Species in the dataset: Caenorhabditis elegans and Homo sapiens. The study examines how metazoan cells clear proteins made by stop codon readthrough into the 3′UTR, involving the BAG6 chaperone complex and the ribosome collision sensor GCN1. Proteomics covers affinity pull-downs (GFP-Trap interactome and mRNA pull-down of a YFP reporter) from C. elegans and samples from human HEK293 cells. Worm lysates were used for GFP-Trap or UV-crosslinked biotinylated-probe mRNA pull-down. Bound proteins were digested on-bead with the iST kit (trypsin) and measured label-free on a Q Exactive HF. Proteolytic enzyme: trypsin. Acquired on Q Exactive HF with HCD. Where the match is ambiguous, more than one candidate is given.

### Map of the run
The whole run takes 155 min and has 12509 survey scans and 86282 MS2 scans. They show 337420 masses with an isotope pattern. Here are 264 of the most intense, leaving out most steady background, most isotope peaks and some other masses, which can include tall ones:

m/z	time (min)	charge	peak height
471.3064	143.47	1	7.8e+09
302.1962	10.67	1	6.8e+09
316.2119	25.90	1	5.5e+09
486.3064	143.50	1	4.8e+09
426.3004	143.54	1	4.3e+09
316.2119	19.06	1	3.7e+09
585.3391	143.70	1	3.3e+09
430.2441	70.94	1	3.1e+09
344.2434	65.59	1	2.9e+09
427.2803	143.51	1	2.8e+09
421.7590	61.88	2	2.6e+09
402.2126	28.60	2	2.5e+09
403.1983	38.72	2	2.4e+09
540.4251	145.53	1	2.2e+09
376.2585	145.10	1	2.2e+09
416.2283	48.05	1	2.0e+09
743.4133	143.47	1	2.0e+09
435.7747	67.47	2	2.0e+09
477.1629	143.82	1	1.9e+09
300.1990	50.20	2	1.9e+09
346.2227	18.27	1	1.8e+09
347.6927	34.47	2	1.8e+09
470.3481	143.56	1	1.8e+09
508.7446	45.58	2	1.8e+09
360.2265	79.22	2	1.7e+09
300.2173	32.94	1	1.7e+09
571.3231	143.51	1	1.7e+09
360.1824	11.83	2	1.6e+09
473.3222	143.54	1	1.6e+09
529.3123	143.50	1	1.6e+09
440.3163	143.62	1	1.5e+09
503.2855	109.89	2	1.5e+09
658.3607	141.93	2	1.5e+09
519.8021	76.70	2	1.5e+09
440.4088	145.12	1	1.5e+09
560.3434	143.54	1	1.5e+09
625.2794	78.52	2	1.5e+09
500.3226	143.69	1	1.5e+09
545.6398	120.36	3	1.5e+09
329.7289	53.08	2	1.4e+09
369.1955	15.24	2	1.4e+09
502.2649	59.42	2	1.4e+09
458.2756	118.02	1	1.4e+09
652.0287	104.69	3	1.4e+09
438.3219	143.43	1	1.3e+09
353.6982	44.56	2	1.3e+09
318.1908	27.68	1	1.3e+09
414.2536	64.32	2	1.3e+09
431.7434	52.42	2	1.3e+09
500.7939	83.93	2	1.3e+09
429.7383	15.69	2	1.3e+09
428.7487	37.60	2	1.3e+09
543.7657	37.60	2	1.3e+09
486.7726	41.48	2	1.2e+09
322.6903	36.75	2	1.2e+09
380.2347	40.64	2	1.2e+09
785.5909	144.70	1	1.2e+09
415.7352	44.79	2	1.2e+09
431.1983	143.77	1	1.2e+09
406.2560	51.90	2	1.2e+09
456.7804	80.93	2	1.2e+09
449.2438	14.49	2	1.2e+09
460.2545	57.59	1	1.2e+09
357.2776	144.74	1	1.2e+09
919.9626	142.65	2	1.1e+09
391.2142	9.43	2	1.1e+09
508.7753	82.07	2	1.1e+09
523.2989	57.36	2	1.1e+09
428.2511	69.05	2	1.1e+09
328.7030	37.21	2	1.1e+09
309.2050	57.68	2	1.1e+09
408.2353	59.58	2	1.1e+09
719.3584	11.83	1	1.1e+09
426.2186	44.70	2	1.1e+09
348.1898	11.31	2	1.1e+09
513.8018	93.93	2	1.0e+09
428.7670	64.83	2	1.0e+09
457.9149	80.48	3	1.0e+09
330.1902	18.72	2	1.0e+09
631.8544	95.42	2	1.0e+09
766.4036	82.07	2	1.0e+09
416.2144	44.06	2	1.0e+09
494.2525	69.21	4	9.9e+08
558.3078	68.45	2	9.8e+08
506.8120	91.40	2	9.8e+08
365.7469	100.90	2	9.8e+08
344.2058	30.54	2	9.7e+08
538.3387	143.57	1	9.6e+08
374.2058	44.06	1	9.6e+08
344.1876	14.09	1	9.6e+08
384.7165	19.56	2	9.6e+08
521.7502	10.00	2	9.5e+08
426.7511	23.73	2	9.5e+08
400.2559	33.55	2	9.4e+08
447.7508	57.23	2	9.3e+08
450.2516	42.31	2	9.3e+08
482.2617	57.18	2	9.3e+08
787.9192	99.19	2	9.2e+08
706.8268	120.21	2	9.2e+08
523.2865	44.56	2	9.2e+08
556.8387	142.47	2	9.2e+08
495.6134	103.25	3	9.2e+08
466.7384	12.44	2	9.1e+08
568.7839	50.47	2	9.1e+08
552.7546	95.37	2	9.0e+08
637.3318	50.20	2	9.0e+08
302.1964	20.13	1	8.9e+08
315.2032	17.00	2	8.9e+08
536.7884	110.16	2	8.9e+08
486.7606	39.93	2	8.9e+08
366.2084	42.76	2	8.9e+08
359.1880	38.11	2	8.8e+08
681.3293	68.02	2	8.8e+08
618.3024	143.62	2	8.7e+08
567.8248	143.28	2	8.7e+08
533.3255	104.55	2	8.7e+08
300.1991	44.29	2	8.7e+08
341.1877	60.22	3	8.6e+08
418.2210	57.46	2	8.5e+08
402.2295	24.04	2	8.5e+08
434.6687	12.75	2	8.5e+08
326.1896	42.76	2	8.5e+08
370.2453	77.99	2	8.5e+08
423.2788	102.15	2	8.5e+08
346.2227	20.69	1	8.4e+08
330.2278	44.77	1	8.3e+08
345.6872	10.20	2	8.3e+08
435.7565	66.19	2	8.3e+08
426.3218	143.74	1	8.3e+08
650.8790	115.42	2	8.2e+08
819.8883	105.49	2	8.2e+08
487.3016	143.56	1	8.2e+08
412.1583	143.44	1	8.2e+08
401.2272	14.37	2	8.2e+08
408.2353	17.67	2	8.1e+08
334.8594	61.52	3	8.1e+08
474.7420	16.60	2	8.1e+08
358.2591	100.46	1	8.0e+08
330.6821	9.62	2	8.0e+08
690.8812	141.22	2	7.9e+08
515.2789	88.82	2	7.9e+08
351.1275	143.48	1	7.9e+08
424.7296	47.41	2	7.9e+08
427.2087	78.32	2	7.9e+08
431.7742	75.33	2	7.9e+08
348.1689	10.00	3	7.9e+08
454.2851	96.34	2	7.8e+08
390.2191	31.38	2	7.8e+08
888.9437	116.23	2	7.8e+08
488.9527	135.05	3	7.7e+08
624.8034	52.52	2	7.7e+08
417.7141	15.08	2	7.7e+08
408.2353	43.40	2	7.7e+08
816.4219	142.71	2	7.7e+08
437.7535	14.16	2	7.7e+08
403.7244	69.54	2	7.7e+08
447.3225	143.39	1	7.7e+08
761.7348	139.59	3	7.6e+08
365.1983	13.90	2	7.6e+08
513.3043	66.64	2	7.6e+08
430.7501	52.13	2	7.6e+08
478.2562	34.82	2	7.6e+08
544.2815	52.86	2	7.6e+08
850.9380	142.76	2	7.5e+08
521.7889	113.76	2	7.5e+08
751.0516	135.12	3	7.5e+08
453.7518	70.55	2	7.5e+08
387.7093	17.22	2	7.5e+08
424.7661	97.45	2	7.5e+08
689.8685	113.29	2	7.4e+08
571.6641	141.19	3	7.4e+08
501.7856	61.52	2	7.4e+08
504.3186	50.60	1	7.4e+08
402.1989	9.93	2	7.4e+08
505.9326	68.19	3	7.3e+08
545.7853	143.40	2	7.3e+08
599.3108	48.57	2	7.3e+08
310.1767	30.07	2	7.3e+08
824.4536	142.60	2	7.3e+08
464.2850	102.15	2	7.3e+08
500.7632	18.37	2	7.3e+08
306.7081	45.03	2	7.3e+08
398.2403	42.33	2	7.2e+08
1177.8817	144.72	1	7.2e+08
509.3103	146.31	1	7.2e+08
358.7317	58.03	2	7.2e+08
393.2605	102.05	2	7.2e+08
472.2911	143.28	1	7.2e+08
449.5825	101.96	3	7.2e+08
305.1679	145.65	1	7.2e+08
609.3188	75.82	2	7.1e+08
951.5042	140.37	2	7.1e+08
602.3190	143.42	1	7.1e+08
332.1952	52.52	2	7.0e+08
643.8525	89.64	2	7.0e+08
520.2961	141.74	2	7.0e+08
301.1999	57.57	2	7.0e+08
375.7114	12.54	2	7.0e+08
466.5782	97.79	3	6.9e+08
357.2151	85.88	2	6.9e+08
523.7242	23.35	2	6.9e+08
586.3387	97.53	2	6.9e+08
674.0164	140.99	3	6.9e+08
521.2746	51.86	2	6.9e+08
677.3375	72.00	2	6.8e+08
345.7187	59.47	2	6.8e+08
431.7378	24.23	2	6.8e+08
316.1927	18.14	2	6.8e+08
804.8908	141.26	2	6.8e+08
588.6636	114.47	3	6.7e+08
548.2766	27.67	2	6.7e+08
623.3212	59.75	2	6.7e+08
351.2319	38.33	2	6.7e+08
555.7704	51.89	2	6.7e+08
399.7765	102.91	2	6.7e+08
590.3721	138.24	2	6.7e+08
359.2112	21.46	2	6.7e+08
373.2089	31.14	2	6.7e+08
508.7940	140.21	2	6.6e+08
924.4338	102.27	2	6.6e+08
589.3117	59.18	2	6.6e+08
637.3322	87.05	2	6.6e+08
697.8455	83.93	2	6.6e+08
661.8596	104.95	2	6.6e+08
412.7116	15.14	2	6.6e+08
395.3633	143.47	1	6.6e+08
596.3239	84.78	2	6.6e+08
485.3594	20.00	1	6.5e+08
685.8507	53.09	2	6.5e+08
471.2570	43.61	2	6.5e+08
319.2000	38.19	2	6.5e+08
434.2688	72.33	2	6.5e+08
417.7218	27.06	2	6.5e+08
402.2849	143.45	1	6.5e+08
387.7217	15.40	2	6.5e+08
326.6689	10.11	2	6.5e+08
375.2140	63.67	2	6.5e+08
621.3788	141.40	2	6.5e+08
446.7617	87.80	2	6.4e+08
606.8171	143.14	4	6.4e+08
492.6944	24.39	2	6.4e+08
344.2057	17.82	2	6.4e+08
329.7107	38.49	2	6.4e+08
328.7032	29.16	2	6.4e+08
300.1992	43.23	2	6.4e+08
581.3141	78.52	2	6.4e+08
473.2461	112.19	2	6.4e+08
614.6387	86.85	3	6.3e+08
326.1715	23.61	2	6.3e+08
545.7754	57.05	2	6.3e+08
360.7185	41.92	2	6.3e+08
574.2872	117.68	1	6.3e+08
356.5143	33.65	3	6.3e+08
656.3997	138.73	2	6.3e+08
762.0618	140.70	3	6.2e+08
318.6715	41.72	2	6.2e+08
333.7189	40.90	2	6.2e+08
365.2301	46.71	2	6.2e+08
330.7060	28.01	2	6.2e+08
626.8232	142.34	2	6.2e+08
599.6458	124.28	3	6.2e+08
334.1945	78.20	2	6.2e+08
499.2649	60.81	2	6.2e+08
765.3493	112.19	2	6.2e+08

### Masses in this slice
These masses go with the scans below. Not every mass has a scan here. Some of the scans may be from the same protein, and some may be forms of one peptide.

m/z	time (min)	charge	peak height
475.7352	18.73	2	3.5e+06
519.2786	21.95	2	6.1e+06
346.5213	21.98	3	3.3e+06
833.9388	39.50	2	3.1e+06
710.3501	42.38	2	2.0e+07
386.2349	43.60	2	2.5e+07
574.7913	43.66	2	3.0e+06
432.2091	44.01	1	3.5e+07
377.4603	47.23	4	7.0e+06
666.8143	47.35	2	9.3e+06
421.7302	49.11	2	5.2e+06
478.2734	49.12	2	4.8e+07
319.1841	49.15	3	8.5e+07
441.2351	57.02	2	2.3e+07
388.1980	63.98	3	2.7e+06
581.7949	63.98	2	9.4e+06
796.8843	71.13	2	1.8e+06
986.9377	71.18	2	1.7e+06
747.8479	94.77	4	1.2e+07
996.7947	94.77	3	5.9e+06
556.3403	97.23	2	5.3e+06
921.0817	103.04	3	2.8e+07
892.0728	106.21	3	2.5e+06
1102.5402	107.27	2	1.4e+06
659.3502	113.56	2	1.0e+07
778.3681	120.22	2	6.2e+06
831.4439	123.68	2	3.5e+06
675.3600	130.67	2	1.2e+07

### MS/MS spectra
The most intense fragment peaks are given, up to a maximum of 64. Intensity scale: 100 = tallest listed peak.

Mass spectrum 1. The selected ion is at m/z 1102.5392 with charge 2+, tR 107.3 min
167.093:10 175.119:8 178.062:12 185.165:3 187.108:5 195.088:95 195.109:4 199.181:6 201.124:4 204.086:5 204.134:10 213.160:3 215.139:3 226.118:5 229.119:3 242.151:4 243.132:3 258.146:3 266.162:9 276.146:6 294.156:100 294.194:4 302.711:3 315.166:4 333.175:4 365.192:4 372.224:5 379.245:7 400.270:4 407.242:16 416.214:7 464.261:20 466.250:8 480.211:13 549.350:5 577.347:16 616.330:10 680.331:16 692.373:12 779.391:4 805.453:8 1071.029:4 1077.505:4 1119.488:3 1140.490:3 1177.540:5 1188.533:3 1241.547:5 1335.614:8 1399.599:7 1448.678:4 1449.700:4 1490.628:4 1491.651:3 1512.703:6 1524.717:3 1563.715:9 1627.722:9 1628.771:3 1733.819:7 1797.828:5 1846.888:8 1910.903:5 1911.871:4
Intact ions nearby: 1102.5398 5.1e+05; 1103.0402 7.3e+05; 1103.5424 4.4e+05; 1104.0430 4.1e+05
Best hit: GHVIGIDLGTTNSC[Carbamidomethyl]VSIM[Oxidation]EGK
Assignment confidence: secure
Source protein: Heat shock protein hsp-6 (hsp-6, P11141)
Labelled peaks:
167.093	a2
185.165	int(VI-CO)
187.108	y2-NH3
195.088	b2
201.124	int(SI)
204.134	y2
213.160	int(VI)
229.119	int(ID)
266.162	a3
276.146	b3-H2O
294.156	b3
315.166	y3-H2O
333.175	y3
379.245	a4
407.242	b4
416.214	y4-CH4SO
464.261	b5
480.211	y4
549.350	a6
577.347	b6
616.330	y6-CH4SO
680.331	y6
692.373	b7
779.391	y7
805.453	b8
1140.490	y10
1241.547	y11
1335.614	y13-CH4SO
1399.599	y13
1512.703	y14
1627.722	y15
1797.828	y17
1910.903	y18

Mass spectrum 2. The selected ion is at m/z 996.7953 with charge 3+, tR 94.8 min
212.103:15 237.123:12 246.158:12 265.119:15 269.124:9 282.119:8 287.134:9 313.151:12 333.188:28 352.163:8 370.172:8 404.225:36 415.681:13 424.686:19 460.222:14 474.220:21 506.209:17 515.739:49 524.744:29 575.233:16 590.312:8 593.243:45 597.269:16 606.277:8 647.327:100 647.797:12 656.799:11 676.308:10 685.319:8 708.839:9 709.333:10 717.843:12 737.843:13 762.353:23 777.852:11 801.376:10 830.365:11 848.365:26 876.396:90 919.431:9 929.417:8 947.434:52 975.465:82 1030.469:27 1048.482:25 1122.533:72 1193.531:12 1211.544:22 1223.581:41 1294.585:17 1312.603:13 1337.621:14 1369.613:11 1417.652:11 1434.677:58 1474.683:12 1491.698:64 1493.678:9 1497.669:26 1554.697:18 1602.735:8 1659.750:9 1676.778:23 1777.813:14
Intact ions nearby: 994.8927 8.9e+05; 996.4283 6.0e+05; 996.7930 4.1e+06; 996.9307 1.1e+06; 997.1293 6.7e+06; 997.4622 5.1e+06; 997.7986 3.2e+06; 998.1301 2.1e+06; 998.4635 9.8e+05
Best hit: GHSSHSPSAVTYTGQGPNTFVNDGWASAR
Assignment confidence: secure
Source protein: Cytochrome c oxidase polypeptide VIIc (cox-7c, O18687)
Labelled peaks:
212.103	int(PN)
237.123	int(TY-CO)
246.158	y2
265.119	int(TY)
269.124	int(GPN)
282.119	b3
287.134	int(TGQ)
313.151	int(PNT)
333.188	y3
370.172	int(GPNT)
404.225	y4
415.681	b9-H2O 2+
424.686	b9 2+
460.222	int(PNTF)
474.220	b10 2+
506.209	b5
515.739	b11-H2O 2+
524.744	b11 2+
575.233	b6-H2O
593.243	b6
597.269	b12-H2O 2+
606.277	b12 2+
647.327	y6
647.797	b13-H2O 2+
656.799	b13 2+
676.308	b14-H2O 2+
708.839	y13-H2O 2+
709.333	y13-NH3 2+
717.843	y13 2+
737.843	y14-NH3 2+
762.353	y7
777.852	b16 2+
801.376	y15-H2O 2+
848.365	b9
876.396	y8
929.417	b10-H2O
947.434	b10
975.465	y9
1030.469	b11-H2O
1048.482	b11
1122.533	y10
1193.531	b12-H2O
1211.544	b12
1223.581	y11
1294.585	b13-H2O
1312.603	b13
1337.621	y12
1369.613	b14
1417.652	y13-NH3
1434.677	y13
1474.683	y14-NH3
1491.698	y14
1497.669	b15
1554.697	b16
1602.735	y15-NH3
1659.750	y16-NH3
1676.778	y16
1777.813	y17

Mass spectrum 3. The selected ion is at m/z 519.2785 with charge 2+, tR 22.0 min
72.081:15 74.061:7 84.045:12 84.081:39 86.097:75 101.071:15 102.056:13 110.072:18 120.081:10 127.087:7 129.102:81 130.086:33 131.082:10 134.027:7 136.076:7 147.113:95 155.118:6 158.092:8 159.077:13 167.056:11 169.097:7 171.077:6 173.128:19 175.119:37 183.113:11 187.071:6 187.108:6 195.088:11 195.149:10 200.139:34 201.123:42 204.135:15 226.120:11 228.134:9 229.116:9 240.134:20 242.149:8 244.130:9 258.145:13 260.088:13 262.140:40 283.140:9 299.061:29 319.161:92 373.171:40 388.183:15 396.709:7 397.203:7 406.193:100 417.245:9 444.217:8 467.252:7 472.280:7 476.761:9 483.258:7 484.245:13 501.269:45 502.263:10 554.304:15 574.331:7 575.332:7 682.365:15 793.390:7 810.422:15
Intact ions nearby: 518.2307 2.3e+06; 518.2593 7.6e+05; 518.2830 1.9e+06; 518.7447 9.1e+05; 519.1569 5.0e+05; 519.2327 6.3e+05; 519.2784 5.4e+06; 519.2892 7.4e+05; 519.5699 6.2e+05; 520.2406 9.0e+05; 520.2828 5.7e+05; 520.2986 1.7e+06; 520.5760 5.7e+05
Best hit: NLQQHIER
Assignment confidence: secure
Source protein: Lon protease homolog, mitochondrial (lonp-1, O44952)
Labelled peaks:
84.045	imm(E-H2O)
86.097	imm(L/I)
101.071	imm(Q)
102.056	imm(E)
110.072	imm(H)
158.092	y1-NH3
175.119	y1
200.139	a2
228.134	b2
396.709	y6-H2O 2+
397.203	y6-NH3 2+
417.245	y3
554.304	y4
682.365	y5
793.390	y6-NH3
810.422	y6

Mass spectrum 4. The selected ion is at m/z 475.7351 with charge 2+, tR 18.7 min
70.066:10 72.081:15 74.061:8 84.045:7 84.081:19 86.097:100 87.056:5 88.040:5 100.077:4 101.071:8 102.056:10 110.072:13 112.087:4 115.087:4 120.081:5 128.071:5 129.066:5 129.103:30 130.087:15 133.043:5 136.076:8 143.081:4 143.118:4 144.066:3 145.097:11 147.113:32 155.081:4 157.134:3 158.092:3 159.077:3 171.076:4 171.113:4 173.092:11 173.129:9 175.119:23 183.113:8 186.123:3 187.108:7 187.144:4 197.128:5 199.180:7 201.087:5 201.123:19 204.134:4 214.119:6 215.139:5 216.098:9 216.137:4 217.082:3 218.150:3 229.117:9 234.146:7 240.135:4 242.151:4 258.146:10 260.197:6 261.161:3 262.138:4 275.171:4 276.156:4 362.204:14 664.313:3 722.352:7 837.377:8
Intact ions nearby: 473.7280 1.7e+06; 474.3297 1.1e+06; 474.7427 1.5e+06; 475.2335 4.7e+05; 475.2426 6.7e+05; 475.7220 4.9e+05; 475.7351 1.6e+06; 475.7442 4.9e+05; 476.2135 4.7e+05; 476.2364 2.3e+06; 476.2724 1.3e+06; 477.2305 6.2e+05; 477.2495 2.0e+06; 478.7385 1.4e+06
Best hit: IDC[Carbamidomethyl]TVSQK
Assignment confidence: favoured
Source protein: Galectin (CELE_W04B5.3, Q9UA61), if the peptide is right
Labelled peaks:
72.081	imm(V)
74.061	imm(T)
84.045	imm(Q-NH3)
84.081	imm(K-NH3)
86.097	imm(L/I)
88.040	imm(D)
101.071	imm(Q)
129.103	y1-H2O
130.087	y1-NH3
133.043	imm(C(cam))
147.113	y1
201.123	a2
229.117	b2
258.146	y2-NH3
275.171	y2
362.204	y3
722.352	y6
837.377	y7

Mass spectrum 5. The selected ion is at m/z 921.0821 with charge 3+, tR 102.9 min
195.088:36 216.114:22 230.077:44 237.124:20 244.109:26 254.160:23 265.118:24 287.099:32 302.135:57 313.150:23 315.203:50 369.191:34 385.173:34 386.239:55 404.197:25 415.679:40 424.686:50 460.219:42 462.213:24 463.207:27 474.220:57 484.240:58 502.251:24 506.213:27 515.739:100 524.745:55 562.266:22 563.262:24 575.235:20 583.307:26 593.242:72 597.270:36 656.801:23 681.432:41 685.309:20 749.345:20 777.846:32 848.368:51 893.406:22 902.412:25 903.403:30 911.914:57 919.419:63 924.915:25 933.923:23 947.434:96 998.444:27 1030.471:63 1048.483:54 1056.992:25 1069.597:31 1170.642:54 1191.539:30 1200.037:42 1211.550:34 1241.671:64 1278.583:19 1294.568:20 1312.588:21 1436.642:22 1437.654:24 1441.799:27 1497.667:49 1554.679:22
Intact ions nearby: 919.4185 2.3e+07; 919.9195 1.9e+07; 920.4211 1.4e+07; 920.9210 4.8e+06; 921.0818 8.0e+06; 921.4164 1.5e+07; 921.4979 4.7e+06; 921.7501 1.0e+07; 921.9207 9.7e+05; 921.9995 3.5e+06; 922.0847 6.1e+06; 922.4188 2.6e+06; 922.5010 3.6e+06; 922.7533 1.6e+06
Compared with scan 2, the neutral mass is about 227.14 Da lighter. The peaks in common include that scan's b11, b11 2+, b12, b13, b13 2+, b15, b16 and b16 2+.
Best hit: GHSSHSPSAVTYTGQGPNTFVNDGWAS
Assignment confidence: secure
Source protein: Cytochrome c oxidase polypeptide VIIc (cox-7c, O18687)
Labelled peaks:
195.088	b2
216.114	int(GW-CO)
230.077	int(ND)
237.124	int(TY-CO)
244.109	int(GW)
265.118	int(TY)
287.099	int(NDG)
313.150	int(PNT)
415.679	b9-H2O 2+
424.686	b9 2+
460.219	int(PNTF)
474.220	b10 2+
506.213	b5
515.739	b11-H2O 2+
524.745	b11 2+
575.235	b6-H2O
593.242	b6
597.270	b12-H2O 2+
656.801	b13 2+
685.309	b14 2+
749.345	b15 2+
777.846	b16 2+
848.368	b9
924.915	b19-H2O 2+
933.923	b19 2+
947.434	b10
998.444	b20-H2O 2+
1030.471	b11-H2O
1048.483	b11
1056.992	b21 2+
1200.037	b24 2+
1211.550	b12
1294.568	b13-H2O
1312.588	b13
1497.667	b15
1554.679	b16

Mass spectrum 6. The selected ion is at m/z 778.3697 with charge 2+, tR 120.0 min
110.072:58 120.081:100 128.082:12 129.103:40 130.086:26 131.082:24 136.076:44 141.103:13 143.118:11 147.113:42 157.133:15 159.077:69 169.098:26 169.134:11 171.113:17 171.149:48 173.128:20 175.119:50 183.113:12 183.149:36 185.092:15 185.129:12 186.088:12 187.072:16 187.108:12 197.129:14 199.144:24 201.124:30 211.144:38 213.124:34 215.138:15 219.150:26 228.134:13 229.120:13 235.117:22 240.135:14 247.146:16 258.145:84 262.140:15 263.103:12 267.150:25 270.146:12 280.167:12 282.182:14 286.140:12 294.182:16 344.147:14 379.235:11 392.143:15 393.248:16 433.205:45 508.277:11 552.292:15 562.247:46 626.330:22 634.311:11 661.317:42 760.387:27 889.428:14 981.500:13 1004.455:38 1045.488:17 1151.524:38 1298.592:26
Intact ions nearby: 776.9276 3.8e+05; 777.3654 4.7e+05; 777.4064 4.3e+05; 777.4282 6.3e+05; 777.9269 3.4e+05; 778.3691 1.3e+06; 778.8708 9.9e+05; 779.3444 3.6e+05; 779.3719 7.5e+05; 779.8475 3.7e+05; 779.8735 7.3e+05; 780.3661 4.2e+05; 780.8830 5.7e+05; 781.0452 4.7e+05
Best hit: SAVFFDEVVEGNDK
Assignment confidence: secure
Source protein: IBR domain-containing protein (CELE_F14F9.4, Q9GUC8)
Labelled peaks:
120.081	imm(F)
129.103	y1-H2O
130.086	y1-NH3
131.082	a2
143.118	int(AV-CO)
147.113	y1
159.077	b2
171.113	int(AV)
171.149	int(VV-CO)
187.072	int(EG)
199.144	int(VV)
201.124	int(EV-CO)
219.150	int(VF-CO)
229.120	int(EV)
240.135	b3-H2O
247.146	int(VF)
258.145	b3
262.140	y2
263.103	int(FD)
286.140	int(VEG)
344.147	int(DEV)
392.143	int(FDE)
433.205	y4
562.247	y5
661.317	y6
760.387	y7
889.428	y8
1004.455	y9
1151.524	y10
1298.592	y11

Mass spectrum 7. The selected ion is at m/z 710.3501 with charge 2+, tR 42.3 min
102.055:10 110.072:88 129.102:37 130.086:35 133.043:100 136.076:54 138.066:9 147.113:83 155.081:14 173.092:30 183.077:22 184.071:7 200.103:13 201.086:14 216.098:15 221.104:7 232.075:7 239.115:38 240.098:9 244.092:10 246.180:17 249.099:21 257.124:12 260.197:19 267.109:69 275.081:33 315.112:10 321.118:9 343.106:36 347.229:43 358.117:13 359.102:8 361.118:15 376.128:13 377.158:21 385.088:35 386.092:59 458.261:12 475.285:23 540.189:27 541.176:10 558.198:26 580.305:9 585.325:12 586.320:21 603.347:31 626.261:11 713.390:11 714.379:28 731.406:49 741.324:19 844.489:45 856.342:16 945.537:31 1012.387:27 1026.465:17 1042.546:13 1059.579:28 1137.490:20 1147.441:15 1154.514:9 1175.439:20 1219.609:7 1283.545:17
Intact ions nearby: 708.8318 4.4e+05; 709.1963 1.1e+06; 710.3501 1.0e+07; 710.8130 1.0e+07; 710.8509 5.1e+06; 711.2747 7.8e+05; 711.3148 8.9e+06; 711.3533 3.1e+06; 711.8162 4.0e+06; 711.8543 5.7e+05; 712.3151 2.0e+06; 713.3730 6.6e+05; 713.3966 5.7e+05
Best hit: EAC[Carbamidomethyl]NTLQQQSLK
Assignment confidence: secure
Source protein: Heat shock protein hsp-6 (hsp-6, P11141)
Labelled peaks:
102.055	a1
129.102	y1-H2O
130.086	y1-NH3
133.043	imm(C(cam))
147.113	y1
173.092	a2
183.077	b2-H2O
201.086	b2
216.098	int(NT)
232.075	int(AC[Carbamidomethyl])
257.124	int(QQ)
260.197	y2
275.081	int(C[Carbamidomethyl]N)
343.106	b3-H2O
347.229	y3
358.117	int(C[Carbamidomethyl]NT-H2O)
361.118	b3
376.128	int(C[Carbamidomethyl]NT)
458.261	y4-NH3
475.285	y4
558.198	b5-H2O
586.320	y5-NH3
603.347	y5
713.390	y6-H2O
714.379	y6-NH3
731.406	y6
844.489	y7
945.537	y8
1042.546	y9-NH3
1059.579	y9
1219.609	y10

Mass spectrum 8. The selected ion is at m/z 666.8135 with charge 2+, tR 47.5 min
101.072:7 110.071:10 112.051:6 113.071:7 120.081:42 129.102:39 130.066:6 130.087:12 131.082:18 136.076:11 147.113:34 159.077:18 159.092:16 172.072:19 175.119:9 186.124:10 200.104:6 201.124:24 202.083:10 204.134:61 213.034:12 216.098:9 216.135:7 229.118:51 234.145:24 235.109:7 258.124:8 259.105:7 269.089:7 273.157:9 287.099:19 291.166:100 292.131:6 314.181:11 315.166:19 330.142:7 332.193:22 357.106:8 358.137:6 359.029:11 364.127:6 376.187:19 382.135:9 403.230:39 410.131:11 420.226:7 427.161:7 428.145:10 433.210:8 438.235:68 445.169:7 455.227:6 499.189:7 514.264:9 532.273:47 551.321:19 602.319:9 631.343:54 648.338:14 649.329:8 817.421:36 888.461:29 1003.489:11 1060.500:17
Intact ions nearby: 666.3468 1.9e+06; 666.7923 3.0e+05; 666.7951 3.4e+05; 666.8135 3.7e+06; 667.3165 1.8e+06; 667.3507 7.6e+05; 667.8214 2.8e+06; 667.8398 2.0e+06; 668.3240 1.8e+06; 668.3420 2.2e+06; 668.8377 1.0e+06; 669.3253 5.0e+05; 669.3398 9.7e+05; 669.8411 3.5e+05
Best hit: ASNGDAWVEAQGK
Assignment confidence: secure
Source protein: Heat shock protein hsp-6 (hsp-6, P11141)
Labelled peaks:
101.072	imm(Q)
129.102	y1-H2O
130.087	y1-NH3
131.082	a2
147.113	y1
159.077	b2
159.092	imm(W)
172.072	int(NG)
186.124	y2-H2O
200.104	int(AQ)
201.124	int(VE-CO)
202.083	int(SN)
204.134	y2
229.118	int(VE)
258.124	int(AW)
259.105	int(SNG)
287.099	int(NGD)
314.181	y3-H2O
315.166	y3-NH3
330.142	b4
332.193	y3
358.137	int(NGDA)
403.230	y4
427.161	b5-H2O
428.145	b5-NH3
445.169	b5
514.264	y5-H2O
532.273	y5
631.343	y6
817.421	y7
888.461	y8
1003.489	y9
1060.500	y10

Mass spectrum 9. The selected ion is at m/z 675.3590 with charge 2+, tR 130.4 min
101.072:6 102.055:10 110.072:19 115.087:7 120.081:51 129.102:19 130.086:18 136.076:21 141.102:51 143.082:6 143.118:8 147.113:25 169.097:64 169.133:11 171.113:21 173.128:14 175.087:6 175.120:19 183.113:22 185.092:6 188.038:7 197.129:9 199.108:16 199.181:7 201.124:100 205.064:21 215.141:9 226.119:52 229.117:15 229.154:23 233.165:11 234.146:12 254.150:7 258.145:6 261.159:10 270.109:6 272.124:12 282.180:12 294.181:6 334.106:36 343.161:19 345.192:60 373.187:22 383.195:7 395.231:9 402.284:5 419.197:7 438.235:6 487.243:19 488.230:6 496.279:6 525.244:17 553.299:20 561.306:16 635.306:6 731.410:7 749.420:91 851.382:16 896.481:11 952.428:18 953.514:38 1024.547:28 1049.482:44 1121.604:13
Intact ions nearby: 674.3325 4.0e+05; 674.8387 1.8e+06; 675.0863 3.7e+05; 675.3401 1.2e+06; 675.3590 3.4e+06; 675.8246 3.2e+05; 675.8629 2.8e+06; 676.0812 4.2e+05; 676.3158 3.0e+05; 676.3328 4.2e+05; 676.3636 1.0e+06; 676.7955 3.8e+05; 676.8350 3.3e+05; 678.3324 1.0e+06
Best hit: DIPAGFPVGTTFK
Assignment confidence: secure
Source protein: Galectin (CELE_W04B5.3, Q9UA61)
Labelled peaks:
120.081	imm(F)
129.102	y1-H2O
130.086	y1-NH3
147.113	y1
201.124	a2
226.119	int(PAG)
229.117	b2
254.150	int(PVG)
258.145	int(VGT)
282.180	int(IPA)
294.181	y2
373.187	int(PAGF)
395.231	y3
496.279	y4
553.299	y5
561.306	y11 2+
731.410	y7-H2O
749.420	y7
896.481	y8
953.514	y9
1024.547	y10
1121.604	y11

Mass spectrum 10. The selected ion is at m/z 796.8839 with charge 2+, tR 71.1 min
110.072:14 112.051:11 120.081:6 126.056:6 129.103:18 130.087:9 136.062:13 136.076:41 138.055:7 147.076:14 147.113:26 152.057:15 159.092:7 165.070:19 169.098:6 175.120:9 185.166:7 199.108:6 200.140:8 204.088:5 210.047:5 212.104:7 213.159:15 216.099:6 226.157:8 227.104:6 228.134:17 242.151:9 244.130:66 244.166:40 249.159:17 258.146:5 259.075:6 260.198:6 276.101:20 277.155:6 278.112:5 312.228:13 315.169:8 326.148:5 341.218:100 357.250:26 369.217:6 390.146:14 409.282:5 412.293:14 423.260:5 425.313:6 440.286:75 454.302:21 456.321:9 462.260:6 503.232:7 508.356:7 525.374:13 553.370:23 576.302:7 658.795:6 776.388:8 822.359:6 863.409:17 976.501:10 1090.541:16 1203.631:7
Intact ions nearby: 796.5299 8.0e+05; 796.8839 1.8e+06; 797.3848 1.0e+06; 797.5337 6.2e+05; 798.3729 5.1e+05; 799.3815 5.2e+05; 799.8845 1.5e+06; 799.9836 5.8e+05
Best hit: M[Oxidation]QNLNLSAENSDLK
Assignment confidence: secure
Source protein: Transmembrane protein (CELE_F22E5.9, O16705)
Labelled peaks:
129.103	y1-H2O
130.087	y1-NH3
147.113	y1
212.104	b2-CH4SO
259.075	b2-NH3
260.198	y2
276.101	b2
326.148	b3-CH4SO
390.146	b3
462.260	y4
503.232	b4
576.302	y5
776.388	y7
863.409	y8
976.501	y9
1090.541	y10
1203.631	y11

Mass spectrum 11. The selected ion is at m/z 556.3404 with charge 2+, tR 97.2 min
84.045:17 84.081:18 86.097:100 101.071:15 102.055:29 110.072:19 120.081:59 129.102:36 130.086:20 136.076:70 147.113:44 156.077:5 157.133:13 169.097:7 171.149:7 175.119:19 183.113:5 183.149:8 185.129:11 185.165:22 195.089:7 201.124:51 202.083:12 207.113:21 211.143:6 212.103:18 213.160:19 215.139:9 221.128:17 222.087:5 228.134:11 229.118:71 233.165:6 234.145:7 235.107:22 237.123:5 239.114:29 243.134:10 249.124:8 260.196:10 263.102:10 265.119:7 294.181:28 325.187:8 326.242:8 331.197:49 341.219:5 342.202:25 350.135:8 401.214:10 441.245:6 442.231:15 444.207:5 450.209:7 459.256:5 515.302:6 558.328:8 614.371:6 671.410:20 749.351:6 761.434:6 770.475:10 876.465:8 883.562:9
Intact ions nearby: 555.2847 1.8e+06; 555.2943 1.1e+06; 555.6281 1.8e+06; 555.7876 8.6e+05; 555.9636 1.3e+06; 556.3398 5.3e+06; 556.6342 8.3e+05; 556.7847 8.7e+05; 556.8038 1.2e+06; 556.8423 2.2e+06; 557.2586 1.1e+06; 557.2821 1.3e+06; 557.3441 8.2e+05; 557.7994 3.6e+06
Best hit: VELVLVQPSK
Assignment confidence: secure
Source protein: Galectin (CELE_W04B5.3, Q9UA61)
Labelled peaks:
84.045	imm(E-H2O)
84.081	imm(K-NH3)
86.097	imm(L/I)
101.071	imm(Q)
102.055	imm(E)
129.102	y1-H2O
130.086	y1-NH3
147.113	y1
201.124	a2
229.118	b2
234.145	y2
325.187	int(VQP)
326.242	int(LVL)
331.197	y3
341.219	int(LVQ)
342.202	b3
441.245	y4-H2O
442.231	y4-NH3
459.256	y4
558.328	y5
671.410	y6
770.475	y7
883.562	y8

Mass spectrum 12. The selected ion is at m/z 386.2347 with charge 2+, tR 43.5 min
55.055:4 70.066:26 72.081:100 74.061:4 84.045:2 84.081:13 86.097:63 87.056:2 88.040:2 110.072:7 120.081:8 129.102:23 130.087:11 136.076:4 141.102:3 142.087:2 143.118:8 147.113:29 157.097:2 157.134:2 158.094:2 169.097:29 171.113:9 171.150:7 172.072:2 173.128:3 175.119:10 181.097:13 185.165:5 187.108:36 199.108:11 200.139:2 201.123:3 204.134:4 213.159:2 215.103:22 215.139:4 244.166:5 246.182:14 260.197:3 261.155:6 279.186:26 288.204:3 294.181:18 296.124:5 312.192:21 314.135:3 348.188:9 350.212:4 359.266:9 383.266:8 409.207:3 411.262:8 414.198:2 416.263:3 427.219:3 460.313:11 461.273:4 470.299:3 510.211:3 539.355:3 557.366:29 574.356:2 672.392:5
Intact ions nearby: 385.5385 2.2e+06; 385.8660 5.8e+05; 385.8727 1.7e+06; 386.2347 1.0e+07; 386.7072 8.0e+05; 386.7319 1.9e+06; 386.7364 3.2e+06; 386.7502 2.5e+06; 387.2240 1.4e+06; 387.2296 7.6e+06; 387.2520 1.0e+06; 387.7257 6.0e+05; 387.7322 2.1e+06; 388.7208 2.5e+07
Best hit: VDPTLVK
Assignment confidence: secure
Source protein: Galectin (CELE_W04B5.3, Q9UA61)
Labelled peaks:
70.066	imm(P)
72.081	imm(V)
74.061	imm(T)
84.081	imm(K-NH3)
86.097	imm(L/I)
88.040	imm(D)
129.102	y1-H2O
130.087	y1-NH3
147.113	y1
171.113	int(PT-CO)
181.097	int(PT-H2O)
185.165	int(LV-CO)
187.108	a2
199.108	int(PT)
213.159	int(LV)
215.103	b2
215.139	int(TL)
246.182	y2
279.186	y5 2+
294.181	int(PTL-H2O)
296.124	int(DPT-H2O)
312.192	int(PTL)
314.135	int(DPT)
359.266	y3
411.262	int(PTLV)
427.219	int(DPTL)
460.313	y4
539.355	y5-H2O
557.366	y5
672.392	y6

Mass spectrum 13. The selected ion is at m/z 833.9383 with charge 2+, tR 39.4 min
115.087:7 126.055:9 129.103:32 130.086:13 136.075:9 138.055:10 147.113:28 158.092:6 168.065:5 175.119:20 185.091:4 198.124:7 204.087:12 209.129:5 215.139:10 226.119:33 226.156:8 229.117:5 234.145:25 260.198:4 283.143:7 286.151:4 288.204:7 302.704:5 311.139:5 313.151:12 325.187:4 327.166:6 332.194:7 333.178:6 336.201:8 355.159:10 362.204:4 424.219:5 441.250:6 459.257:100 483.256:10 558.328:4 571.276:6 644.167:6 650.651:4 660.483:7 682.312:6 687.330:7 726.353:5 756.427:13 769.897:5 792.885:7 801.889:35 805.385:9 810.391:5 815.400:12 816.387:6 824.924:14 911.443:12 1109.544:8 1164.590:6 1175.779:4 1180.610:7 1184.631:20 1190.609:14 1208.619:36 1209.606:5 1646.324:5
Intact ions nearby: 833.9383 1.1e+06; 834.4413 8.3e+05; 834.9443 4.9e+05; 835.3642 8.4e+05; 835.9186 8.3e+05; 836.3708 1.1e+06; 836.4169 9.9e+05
Best hit: KPQEPTETPTVPQSK
Assignment confidence: secure
Source protein: Soluble NSF attachment protein 29 (snap-29, P83351)
Labelled peaks:
129.103	y1-H2O
130.086	y1-NH3
147.113	y1
198.124	int(PQ-CO)
209.129	b2-NH3
226.119	int(PQ)
226.156	b2
234.145	y2
313.151	int(PQS)
325.187	int(VPQ)
336.201	b3-H2O
355.159	int(PQE)
362.204	y3
441.250	y4-H2O
459.257	y4
483.256	b4
558.328	y5
756.427	y7
769.897	y14 2+
824.924	precursor-H2O 2+
911.443	b8
1109.544	b10
1184.631	y11
1190.609	b11-H2O
1208.619	b11

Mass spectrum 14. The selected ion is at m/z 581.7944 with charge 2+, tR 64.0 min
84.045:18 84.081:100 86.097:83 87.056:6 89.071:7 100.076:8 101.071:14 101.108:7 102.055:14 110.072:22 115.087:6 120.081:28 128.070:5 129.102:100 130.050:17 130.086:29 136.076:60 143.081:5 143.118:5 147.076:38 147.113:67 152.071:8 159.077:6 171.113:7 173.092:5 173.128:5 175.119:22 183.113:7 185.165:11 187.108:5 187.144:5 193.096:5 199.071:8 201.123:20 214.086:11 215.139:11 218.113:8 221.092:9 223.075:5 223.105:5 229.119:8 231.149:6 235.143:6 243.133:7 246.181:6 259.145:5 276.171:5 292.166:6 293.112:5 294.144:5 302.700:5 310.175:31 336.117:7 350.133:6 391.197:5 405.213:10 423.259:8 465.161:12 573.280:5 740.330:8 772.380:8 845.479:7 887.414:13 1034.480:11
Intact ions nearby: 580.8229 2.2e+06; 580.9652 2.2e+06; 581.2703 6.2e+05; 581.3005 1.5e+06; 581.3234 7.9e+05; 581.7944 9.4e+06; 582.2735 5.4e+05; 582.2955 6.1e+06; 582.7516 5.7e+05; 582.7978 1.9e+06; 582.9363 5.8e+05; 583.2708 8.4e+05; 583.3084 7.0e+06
Best hit: KFDGYEIYK
Assignment confidence: secure
Source protein: Retinol dehydrogenase 13 (dhs-24, Q9U1Y6)
Labelled peaks:
84.045	imm(E-H2O)
84.081	imm(K-NH3)
86.097	imm(L/I)
101.108	a1
102.055	imm(E)
120.081	imm(F)
129.102	y1-H2O
130.086	y1-NH3
136.076	imm(Y)
147.113	y1
259.145	b2-NH3
276.171	b2
292.166	y2-H2O
310.175	y2
336.117	int(DGY)
350.133	int(GYE)
391.197	b3
423.259	y3
465.161	int(DGYE)
573.280	precursor-NH3 2+
740.330	b6
772.380	y6
887.414	y7
1034.480	y8

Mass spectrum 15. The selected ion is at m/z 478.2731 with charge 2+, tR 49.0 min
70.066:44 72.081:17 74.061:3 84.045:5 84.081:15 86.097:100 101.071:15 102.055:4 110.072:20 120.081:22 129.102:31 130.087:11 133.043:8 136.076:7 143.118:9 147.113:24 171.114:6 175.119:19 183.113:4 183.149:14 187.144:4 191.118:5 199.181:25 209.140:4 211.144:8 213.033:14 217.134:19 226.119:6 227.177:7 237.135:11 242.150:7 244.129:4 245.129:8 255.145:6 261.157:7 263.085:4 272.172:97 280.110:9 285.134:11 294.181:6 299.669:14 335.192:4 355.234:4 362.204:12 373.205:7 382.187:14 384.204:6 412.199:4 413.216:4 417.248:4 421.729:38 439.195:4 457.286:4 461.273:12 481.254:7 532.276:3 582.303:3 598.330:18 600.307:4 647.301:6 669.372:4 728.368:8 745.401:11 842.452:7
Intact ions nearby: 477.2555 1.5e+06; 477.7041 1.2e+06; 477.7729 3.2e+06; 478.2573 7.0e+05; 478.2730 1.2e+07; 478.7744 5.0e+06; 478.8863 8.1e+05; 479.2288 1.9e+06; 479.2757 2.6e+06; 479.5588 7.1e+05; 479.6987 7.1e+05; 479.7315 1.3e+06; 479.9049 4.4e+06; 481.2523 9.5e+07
Best hit: LPFHVTNK
Assignment confidence: secure
Source protein: Cytochrome c oxidase polypeptide VIIc (cox-7c, O18687)
Labelled peaks:
70.066	imm(P)
72.081	imm(V)
74.061	imm(T)
84.081	imm(K-NH3)
86.097	imm(L/I)
110.072	imm(H)
120.081	imm(F)
129.102	y1-H2O
130.087	y1-NH3
147.113	y1
183.149	a2
209.140	int(HV-CO)
211.144	b2
217.134	int(PF-CO)
237.135	int(HV)
244.129	y2-NH3
245.129	int(PF)
261.157	y2
285.134	int(FH)
299.669	y5 2+
362.204	y3
373.205	y6 2+
382.187	int(PFH)
384.204	int(FHV)
413.216	y7-NH3 2+
421.729	y7 2+
461.273	y4
481.254	int(PFHV)
582.303	int(PFHVT)
598.330	y5
728.368	y6-NH3
745.401	y6
842.452	y7

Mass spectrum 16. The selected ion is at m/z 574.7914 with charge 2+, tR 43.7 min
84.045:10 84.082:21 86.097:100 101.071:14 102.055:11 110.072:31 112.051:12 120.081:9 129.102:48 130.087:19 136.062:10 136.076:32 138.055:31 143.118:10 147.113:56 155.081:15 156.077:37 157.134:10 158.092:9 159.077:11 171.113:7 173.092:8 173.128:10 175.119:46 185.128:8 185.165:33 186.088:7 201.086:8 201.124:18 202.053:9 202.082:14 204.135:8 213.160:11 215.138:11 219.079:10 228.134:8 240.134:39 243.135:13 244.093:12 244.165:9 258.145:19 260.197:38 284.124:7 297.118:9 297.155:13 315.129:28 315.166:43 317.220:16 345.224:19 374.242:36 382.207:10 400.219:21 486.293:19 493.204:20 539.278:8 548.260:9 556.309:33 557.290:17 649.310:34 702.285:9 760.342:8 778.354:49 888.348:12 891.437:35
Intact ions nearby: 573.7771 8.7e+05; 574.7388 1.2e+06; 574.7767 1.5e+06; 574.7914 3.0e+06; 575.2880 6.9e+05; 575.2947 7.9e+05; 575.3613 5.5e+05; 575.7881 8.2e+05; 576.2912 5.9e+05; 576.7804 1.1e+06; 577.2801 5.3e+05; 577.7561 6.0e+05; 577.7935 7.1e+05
Best hit: ASVIETC[Carbamidomethyl]AAAR
Assignment confidence: secure
Source protein: IBR domain-containing protein (CELE_F14F9.4, Q9GUC8)
Labelled peaks:
84.045	imm(E-H2O)
86.097	imm(L/I)
102.055	imm(E)
158.092	y1-NH3
159.077	b2
175.119	y1
240.134	b3-H2O
258.145	b3
539.278	y10 2+
548.260	y5
649.310	y6
760.342	y7-H2O
778.354	y7
891.437	y8

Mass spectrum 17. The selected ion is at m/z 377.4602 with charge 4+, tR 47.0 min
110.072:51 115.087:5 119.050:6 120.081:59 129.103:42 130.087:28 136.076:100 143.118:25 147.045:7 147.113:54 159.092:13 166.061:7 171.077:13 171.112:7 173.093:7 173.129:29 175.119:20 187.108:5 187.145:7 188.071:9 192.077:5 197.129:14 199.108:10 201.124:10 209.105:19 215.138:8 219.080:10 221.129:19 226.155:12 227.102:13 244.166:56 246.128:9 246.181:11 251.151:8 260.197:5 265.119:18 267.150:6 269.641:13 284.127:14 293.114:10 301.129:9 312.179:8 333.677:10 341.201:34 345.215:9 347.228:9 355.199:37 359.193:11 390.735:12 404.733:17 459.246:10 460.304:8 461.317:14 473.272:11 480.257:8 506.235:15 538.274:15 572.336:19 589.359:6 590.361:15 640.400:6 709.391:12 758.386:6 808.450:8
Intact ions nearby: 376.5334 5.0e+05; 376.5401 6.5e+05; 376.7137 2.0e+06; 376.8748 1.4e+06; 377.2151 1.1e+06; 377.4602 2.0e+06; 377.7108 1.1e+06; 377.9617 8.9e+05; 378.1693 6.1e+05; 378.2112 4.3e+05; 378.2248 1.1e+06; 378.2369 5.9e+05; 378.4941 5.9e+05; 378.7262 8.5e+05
Best hit: AHIHIHVPEGATPK
Assignment confidence: secure
Source protein: Lon protease homolog, mitochondrial (lonp-1, O44952)
Labelled peaks:
110.072	imm(H)
129.103	y1-H2O
130.087	y1-NH3
147.113	y1
209.105	b2
226.155	y2-H2O
244.166	y2
284.127	int(PEG)
345.215	y3
355.199	b6 2+
404.733	b7 2+
459.246	b4
473.272	y5
572.336	b5
709.391	b6
808.450	b7

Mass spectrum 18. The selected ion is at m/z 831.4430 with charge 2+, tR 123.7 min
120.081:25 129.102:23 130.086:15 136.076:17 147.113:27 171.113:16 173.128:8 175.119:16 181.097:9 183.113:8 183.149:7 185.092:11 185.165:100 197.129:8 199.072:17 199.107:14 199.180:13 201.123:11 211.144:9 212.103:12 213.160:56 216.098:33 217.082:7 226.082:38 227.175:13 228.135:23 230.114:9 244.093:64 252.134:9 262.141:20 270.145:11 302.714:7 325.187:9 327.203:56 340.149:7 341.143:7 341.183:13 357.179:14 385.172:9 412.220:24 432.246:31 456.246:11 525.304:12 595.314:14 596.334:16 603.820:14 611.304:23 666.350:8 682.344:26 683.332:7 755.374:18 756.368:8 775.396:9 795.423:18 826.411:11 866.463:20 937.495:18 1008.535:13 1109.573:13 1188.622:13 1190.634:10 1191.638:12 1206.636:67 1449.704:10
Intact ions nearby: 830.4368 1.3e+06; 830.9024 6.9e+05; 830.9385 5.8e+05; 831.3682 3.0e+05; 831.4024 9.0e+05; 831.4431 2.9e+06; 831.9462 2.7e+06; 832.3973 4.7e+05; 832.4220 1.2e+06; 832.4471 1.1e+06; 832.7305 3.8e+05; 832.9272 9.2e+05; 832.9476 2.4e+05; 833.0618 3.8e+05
Best hit: none found

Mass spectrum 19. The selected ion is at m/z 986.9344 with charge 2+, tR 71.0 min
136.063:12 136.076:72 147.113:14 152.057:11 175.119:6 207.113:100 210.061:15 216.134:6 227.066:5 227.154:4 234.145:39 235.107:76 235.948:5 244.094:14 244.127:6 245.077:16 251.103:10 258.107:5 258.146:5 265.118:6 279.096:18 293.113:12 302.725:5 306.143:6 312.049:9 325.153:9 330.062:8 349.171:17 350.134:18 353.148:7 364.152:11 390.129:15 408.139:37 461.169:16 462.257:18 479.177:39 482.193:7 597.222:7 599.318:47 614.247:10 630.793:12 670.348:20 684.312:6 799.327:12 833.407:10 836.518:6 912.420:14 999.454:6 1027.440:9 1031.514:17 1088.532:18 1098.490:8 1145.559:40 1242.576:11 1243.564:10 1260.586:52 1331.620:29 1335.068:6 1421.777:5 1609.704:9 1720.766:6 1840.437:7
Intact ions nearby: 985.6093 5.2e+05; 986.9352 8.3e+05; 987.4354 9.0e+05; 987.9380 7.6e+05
Best hit: none found

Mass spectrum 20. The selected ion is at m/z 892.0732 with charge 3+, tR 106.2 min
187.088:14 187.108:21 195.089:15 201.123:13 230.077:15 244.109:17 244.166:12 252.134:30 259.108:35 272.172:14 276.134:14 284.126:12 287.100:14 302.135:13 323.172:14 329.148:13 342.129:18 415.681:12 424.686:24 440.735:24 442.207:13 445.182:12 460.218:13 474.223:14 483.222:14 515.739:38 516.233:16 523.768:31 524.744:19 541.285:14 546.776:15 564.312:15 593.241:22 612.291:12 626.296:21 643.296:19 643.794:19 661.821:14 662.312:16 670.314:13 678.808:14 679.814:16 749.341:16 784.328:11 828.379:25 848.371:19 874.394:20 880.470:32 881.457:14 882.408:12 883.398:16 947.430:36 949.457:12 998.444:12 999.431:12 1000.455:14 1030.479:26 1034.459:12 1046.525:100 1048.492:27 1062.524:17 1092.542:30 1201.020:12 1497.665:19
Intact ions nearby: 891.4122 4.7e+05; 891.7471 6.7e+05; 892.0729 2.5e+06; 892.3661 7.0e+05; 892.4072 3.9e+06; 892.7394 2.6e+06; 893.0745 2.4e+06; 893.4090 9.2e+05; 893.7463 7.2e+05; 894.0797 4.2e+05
Relative to scan 5, this peptide measures about 87.03 Da lighter. Recurring here: that scan's b9, b9 2+, b10, b10 2+, b11, b11 2+, b15 and b15 2+.
Best hit: GHSSHSPSAVTYTGQGPNTFVNDGWA
Assignment confidence: probable
Source protein: Cytochrome c oxidase polypeptide VIIc (cox-7c, O18687)
Labelled peaks:
195.089	b2
276.134	y2
287.100	int(NDG)
329.148	int(VND)
415.681	b9-H2O 2+
424.686	b9 2+
460.218	int(PNTF)
474.223	b10 2+
515.739	b11-H2O 2+
524.744	b11 2+
593.241	b6
643.296	y6-H2O
749.341	b15 2+
848.371	b9
874.394	b18-H2O 2+
883.398	b18 2+
947.430	b10
998.444	b20-H2O 2+
1030.479	b11-H2O
1048.492	b11
1497.665	b15

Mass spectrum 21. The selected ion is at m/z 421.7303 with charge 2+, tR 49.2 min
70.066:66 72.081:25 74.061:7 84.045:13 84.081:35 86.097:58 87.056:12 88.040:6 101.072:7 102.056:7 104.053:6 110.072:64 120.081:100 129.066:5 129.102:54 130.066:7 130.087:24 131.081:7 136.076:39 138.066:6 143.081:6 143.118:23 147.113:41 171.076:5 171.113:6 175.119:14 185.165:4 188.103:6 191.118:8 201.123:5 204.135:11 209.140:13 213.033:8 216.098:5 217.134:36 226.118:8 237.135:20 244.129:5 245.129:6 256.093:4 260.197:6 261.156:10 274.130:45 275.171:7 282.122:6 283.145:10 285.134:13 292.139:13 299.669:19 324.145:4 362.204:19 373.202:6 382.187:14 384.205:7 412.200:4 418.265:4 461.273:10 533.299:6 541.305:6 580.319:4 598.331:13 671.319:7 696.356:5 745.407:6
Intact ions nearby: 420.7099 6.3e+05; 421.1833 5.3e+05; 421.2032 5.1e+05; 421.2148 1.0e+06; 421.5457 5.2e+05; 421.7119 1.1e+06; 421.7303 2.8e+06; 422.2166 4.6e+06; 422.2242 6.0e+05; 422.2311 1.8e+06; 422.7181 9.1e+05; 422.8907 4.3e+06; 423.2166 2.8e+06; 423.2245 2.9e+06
Relative to scan 15, this peptide measures about 113.09 Da lighter. The two peak together, so the shorter may have broken off the longer in the ion source. Recurring here: that scan's y1, y2, y3, y4, y5, y5 2+, y6 and y6 2+.
Best hit: PFHVTNK
Assignment confidence: secure
Source protein: Cytochrome c oxidase polypeptide VIIc (cox-7c, O18687)
Labelled peaks:
70.066	imm(P)
72.081	imm(V)
74.061	imm(T)
84.081	imm(K-NH3)
87.056	imm(N)
110.072	imm(H)
120.081	imm(F)
129.102	y1-H2O
130.087	y1-NH3
147.113	y1
188.103	int(TN-CO)
201.123	int(VT)
209.140	int(HV-CO)
216.098	int(TN)
217.134	a2
237.135	int(HV)
244.129	y2-NH3
245.129	b2
261.156	y2
285.134	int(FH)
299.669	y5 2+
362.204	y3
373.202	y6 2+
382.187	b3
384.205	int(FHV)
461.273	y4
580.319	y5-H2O
598.331	y5
745.407	y6

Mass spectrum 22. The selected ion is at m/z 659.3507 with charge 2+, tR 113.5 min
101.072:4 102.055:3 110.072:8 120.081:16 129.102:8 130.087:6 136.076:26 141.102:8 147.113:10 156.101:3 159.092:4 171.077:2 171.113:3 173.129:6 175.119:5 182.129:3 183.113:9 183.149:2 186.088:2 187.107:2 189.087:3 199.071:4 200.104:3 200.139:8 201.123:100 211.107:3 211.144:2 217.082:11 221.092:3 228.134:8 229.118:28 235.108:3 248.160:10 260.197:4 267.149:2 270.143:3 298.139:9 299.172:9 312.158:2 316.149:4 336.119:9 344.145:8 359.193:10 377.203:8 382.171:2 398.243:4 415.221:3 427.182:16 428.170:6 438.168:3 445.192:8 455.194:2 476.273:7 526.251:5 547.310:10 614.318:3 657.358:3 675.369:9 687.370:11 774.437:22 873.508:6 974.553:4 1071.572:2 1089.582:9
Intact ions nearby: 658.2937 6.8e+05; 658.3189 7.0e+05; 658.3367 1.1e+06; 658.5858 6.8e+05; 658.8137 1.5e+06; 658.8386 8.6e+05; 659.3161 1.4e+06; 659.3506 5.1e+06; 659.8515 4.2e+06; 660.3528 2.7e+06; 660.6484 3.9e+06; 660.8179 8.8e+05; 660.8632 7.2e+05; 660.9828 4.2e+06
Best hit: DIDTVVQAVETK
Assignment confidence: secure
Source protein: IBR domain-containing protein (CELE_F14F9.4, Q9GUC8)
Labelled peaks:
101.072	imm(Q)
102.055	imm(E)
129.102	y1-H2O
130.087	y1-NH3
147.113	y1
171.113	int(AV)
189.087	int(DT-CO)
199.071	int(DT-H2O)
200.104	int(QA)
200.139	int(VQ-CO)
201.123	a2
211.107	b2-H2O
217.082	int(DT)
228.134	int(VQ)
229.118	b2
248.160	y2
299.172	int(VQA)
316.149	a3
344.145	b3
359.193	y3-H2O
377.203	y3
398.243	int(VVQA)
415.221	int(DTVV)
427.182	b4-H2O
445.192	b4
476.273	y4
526.251	b5-H2O
547.310	y5
657.358	y6-H2O
675.369	y6
774.437	y7
873.508	y8
974.553	y9
1071.572	y10-H2O
1089.582	y10

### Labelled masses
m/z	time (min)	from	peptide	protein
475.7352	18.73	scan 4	IDC[Carbamidomethyl]TVSQK (uncertain)	Galectin (Q9UA61), if the peptide is right
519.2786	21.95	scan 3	NLQQHIER	lonp-1
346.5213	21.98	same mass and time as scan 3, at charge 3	NLQQHIER	lonp-1
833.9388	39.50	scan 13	KPQEPTETPTVPQSK	snap-29
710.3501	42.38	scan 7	EAC[Carbamidomethyl]NTLQQQSLK	hsp-6
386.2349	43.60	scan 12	VDPTLVK	Galectin (Q9UA61)
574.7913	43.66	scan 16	ASVIETC[Carbamidomethyl]AAAR	IBR domain-containing protein (Q9GUC8)
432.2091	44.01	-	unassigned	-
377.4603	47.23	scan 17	AHIHIHVPEGATPK	lonp-1
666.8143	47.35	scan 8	ASNGDAWVEAQGK	hsp-6
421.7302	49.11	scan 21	PFHVTNK	cox-7c
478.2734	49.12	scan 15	LPFHVTNK	cox-7c
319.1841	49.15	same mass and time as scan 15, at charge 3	LPFHVTNK	cox-7c
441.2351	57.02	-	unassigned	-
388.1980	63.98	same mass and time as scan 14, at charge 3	KFDGYEIYK	dhs-24
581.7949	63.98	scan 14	KFDGYEIYK	dhs-24
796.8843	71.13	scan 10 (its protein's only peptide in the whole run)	M[Oxidation]QNLNLSAENSDLK	Transmembrane protein (O16705) (rests on one peptide)
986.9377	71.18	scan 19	unassigned	-
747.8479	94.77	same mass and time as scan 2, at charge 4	GHSSHSPSAVTYTGQGPNTFVNDGWASAR	cox-7c
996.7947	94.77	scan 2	GHSSHSPSAVTYTGQGPNTFVNDGWASAR	cox-7c
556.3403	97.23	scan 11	VELVLVQPSK	Galectin (Q9UA61)
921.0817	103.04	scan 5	GHSSHSPSAVTYTGQGPNTFVNDGWAS	cox-7c
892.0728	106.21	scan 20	GHSSHSPSAVTYTGQGPNTFVNDGWA	cox-7c
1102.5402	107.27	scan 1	GHVIGIDLGTTNSC[Carbamidomethyl]VSIM[Oxidation]EGK	hsp-6
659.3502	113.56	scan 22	DIDTVVQAVETK	IBR domain-containing protein (Q9GUC8)
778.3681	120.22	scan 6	SAVFFDEVVEGNDK	IBR domain-containing protein (Q9GUC8)
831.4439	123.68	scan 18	unassigned	-
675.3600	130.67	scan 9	DIPAGFPVGTTFK	Galectin (Q9UA61)

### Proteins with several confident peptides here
- Scans 1, 7 and 8: 3 peptides of Heat shock protein hsp-6 (hsp-6, P11141). These scans cover residues 31-51, 125-137 and 614-625 of its 657 residues.
- Scans 2, 5, 15, 20 and 21: 5 peptides of Cytochrome c oxidase polypeptide VIIc (cox-7c, O18687). These scans cover residues 17-53 of its 84 residues.
- Scans 3 and 17: 2 peptides of Lon protease homolog, mitochondrial (lonp-1, O44952). These scans cover residues 701-708 and 861-874 of its 971 residues.
- Scans 6, 16 and 22: 3 peptides of IBR domain-containing protein (CELE_F14F9.4, Q9GUC8). These scans cover residues 641-654, 796-806 and 900-911 of its 918 residues.
- Scans 9, 11 and 12: 3 peptides of Galectin (CELE_W04B5.3, Q9UA61). These scans cover residues 14-26, 54-63 and 117-123 of its 426 residues. Scan 4 may belong here too.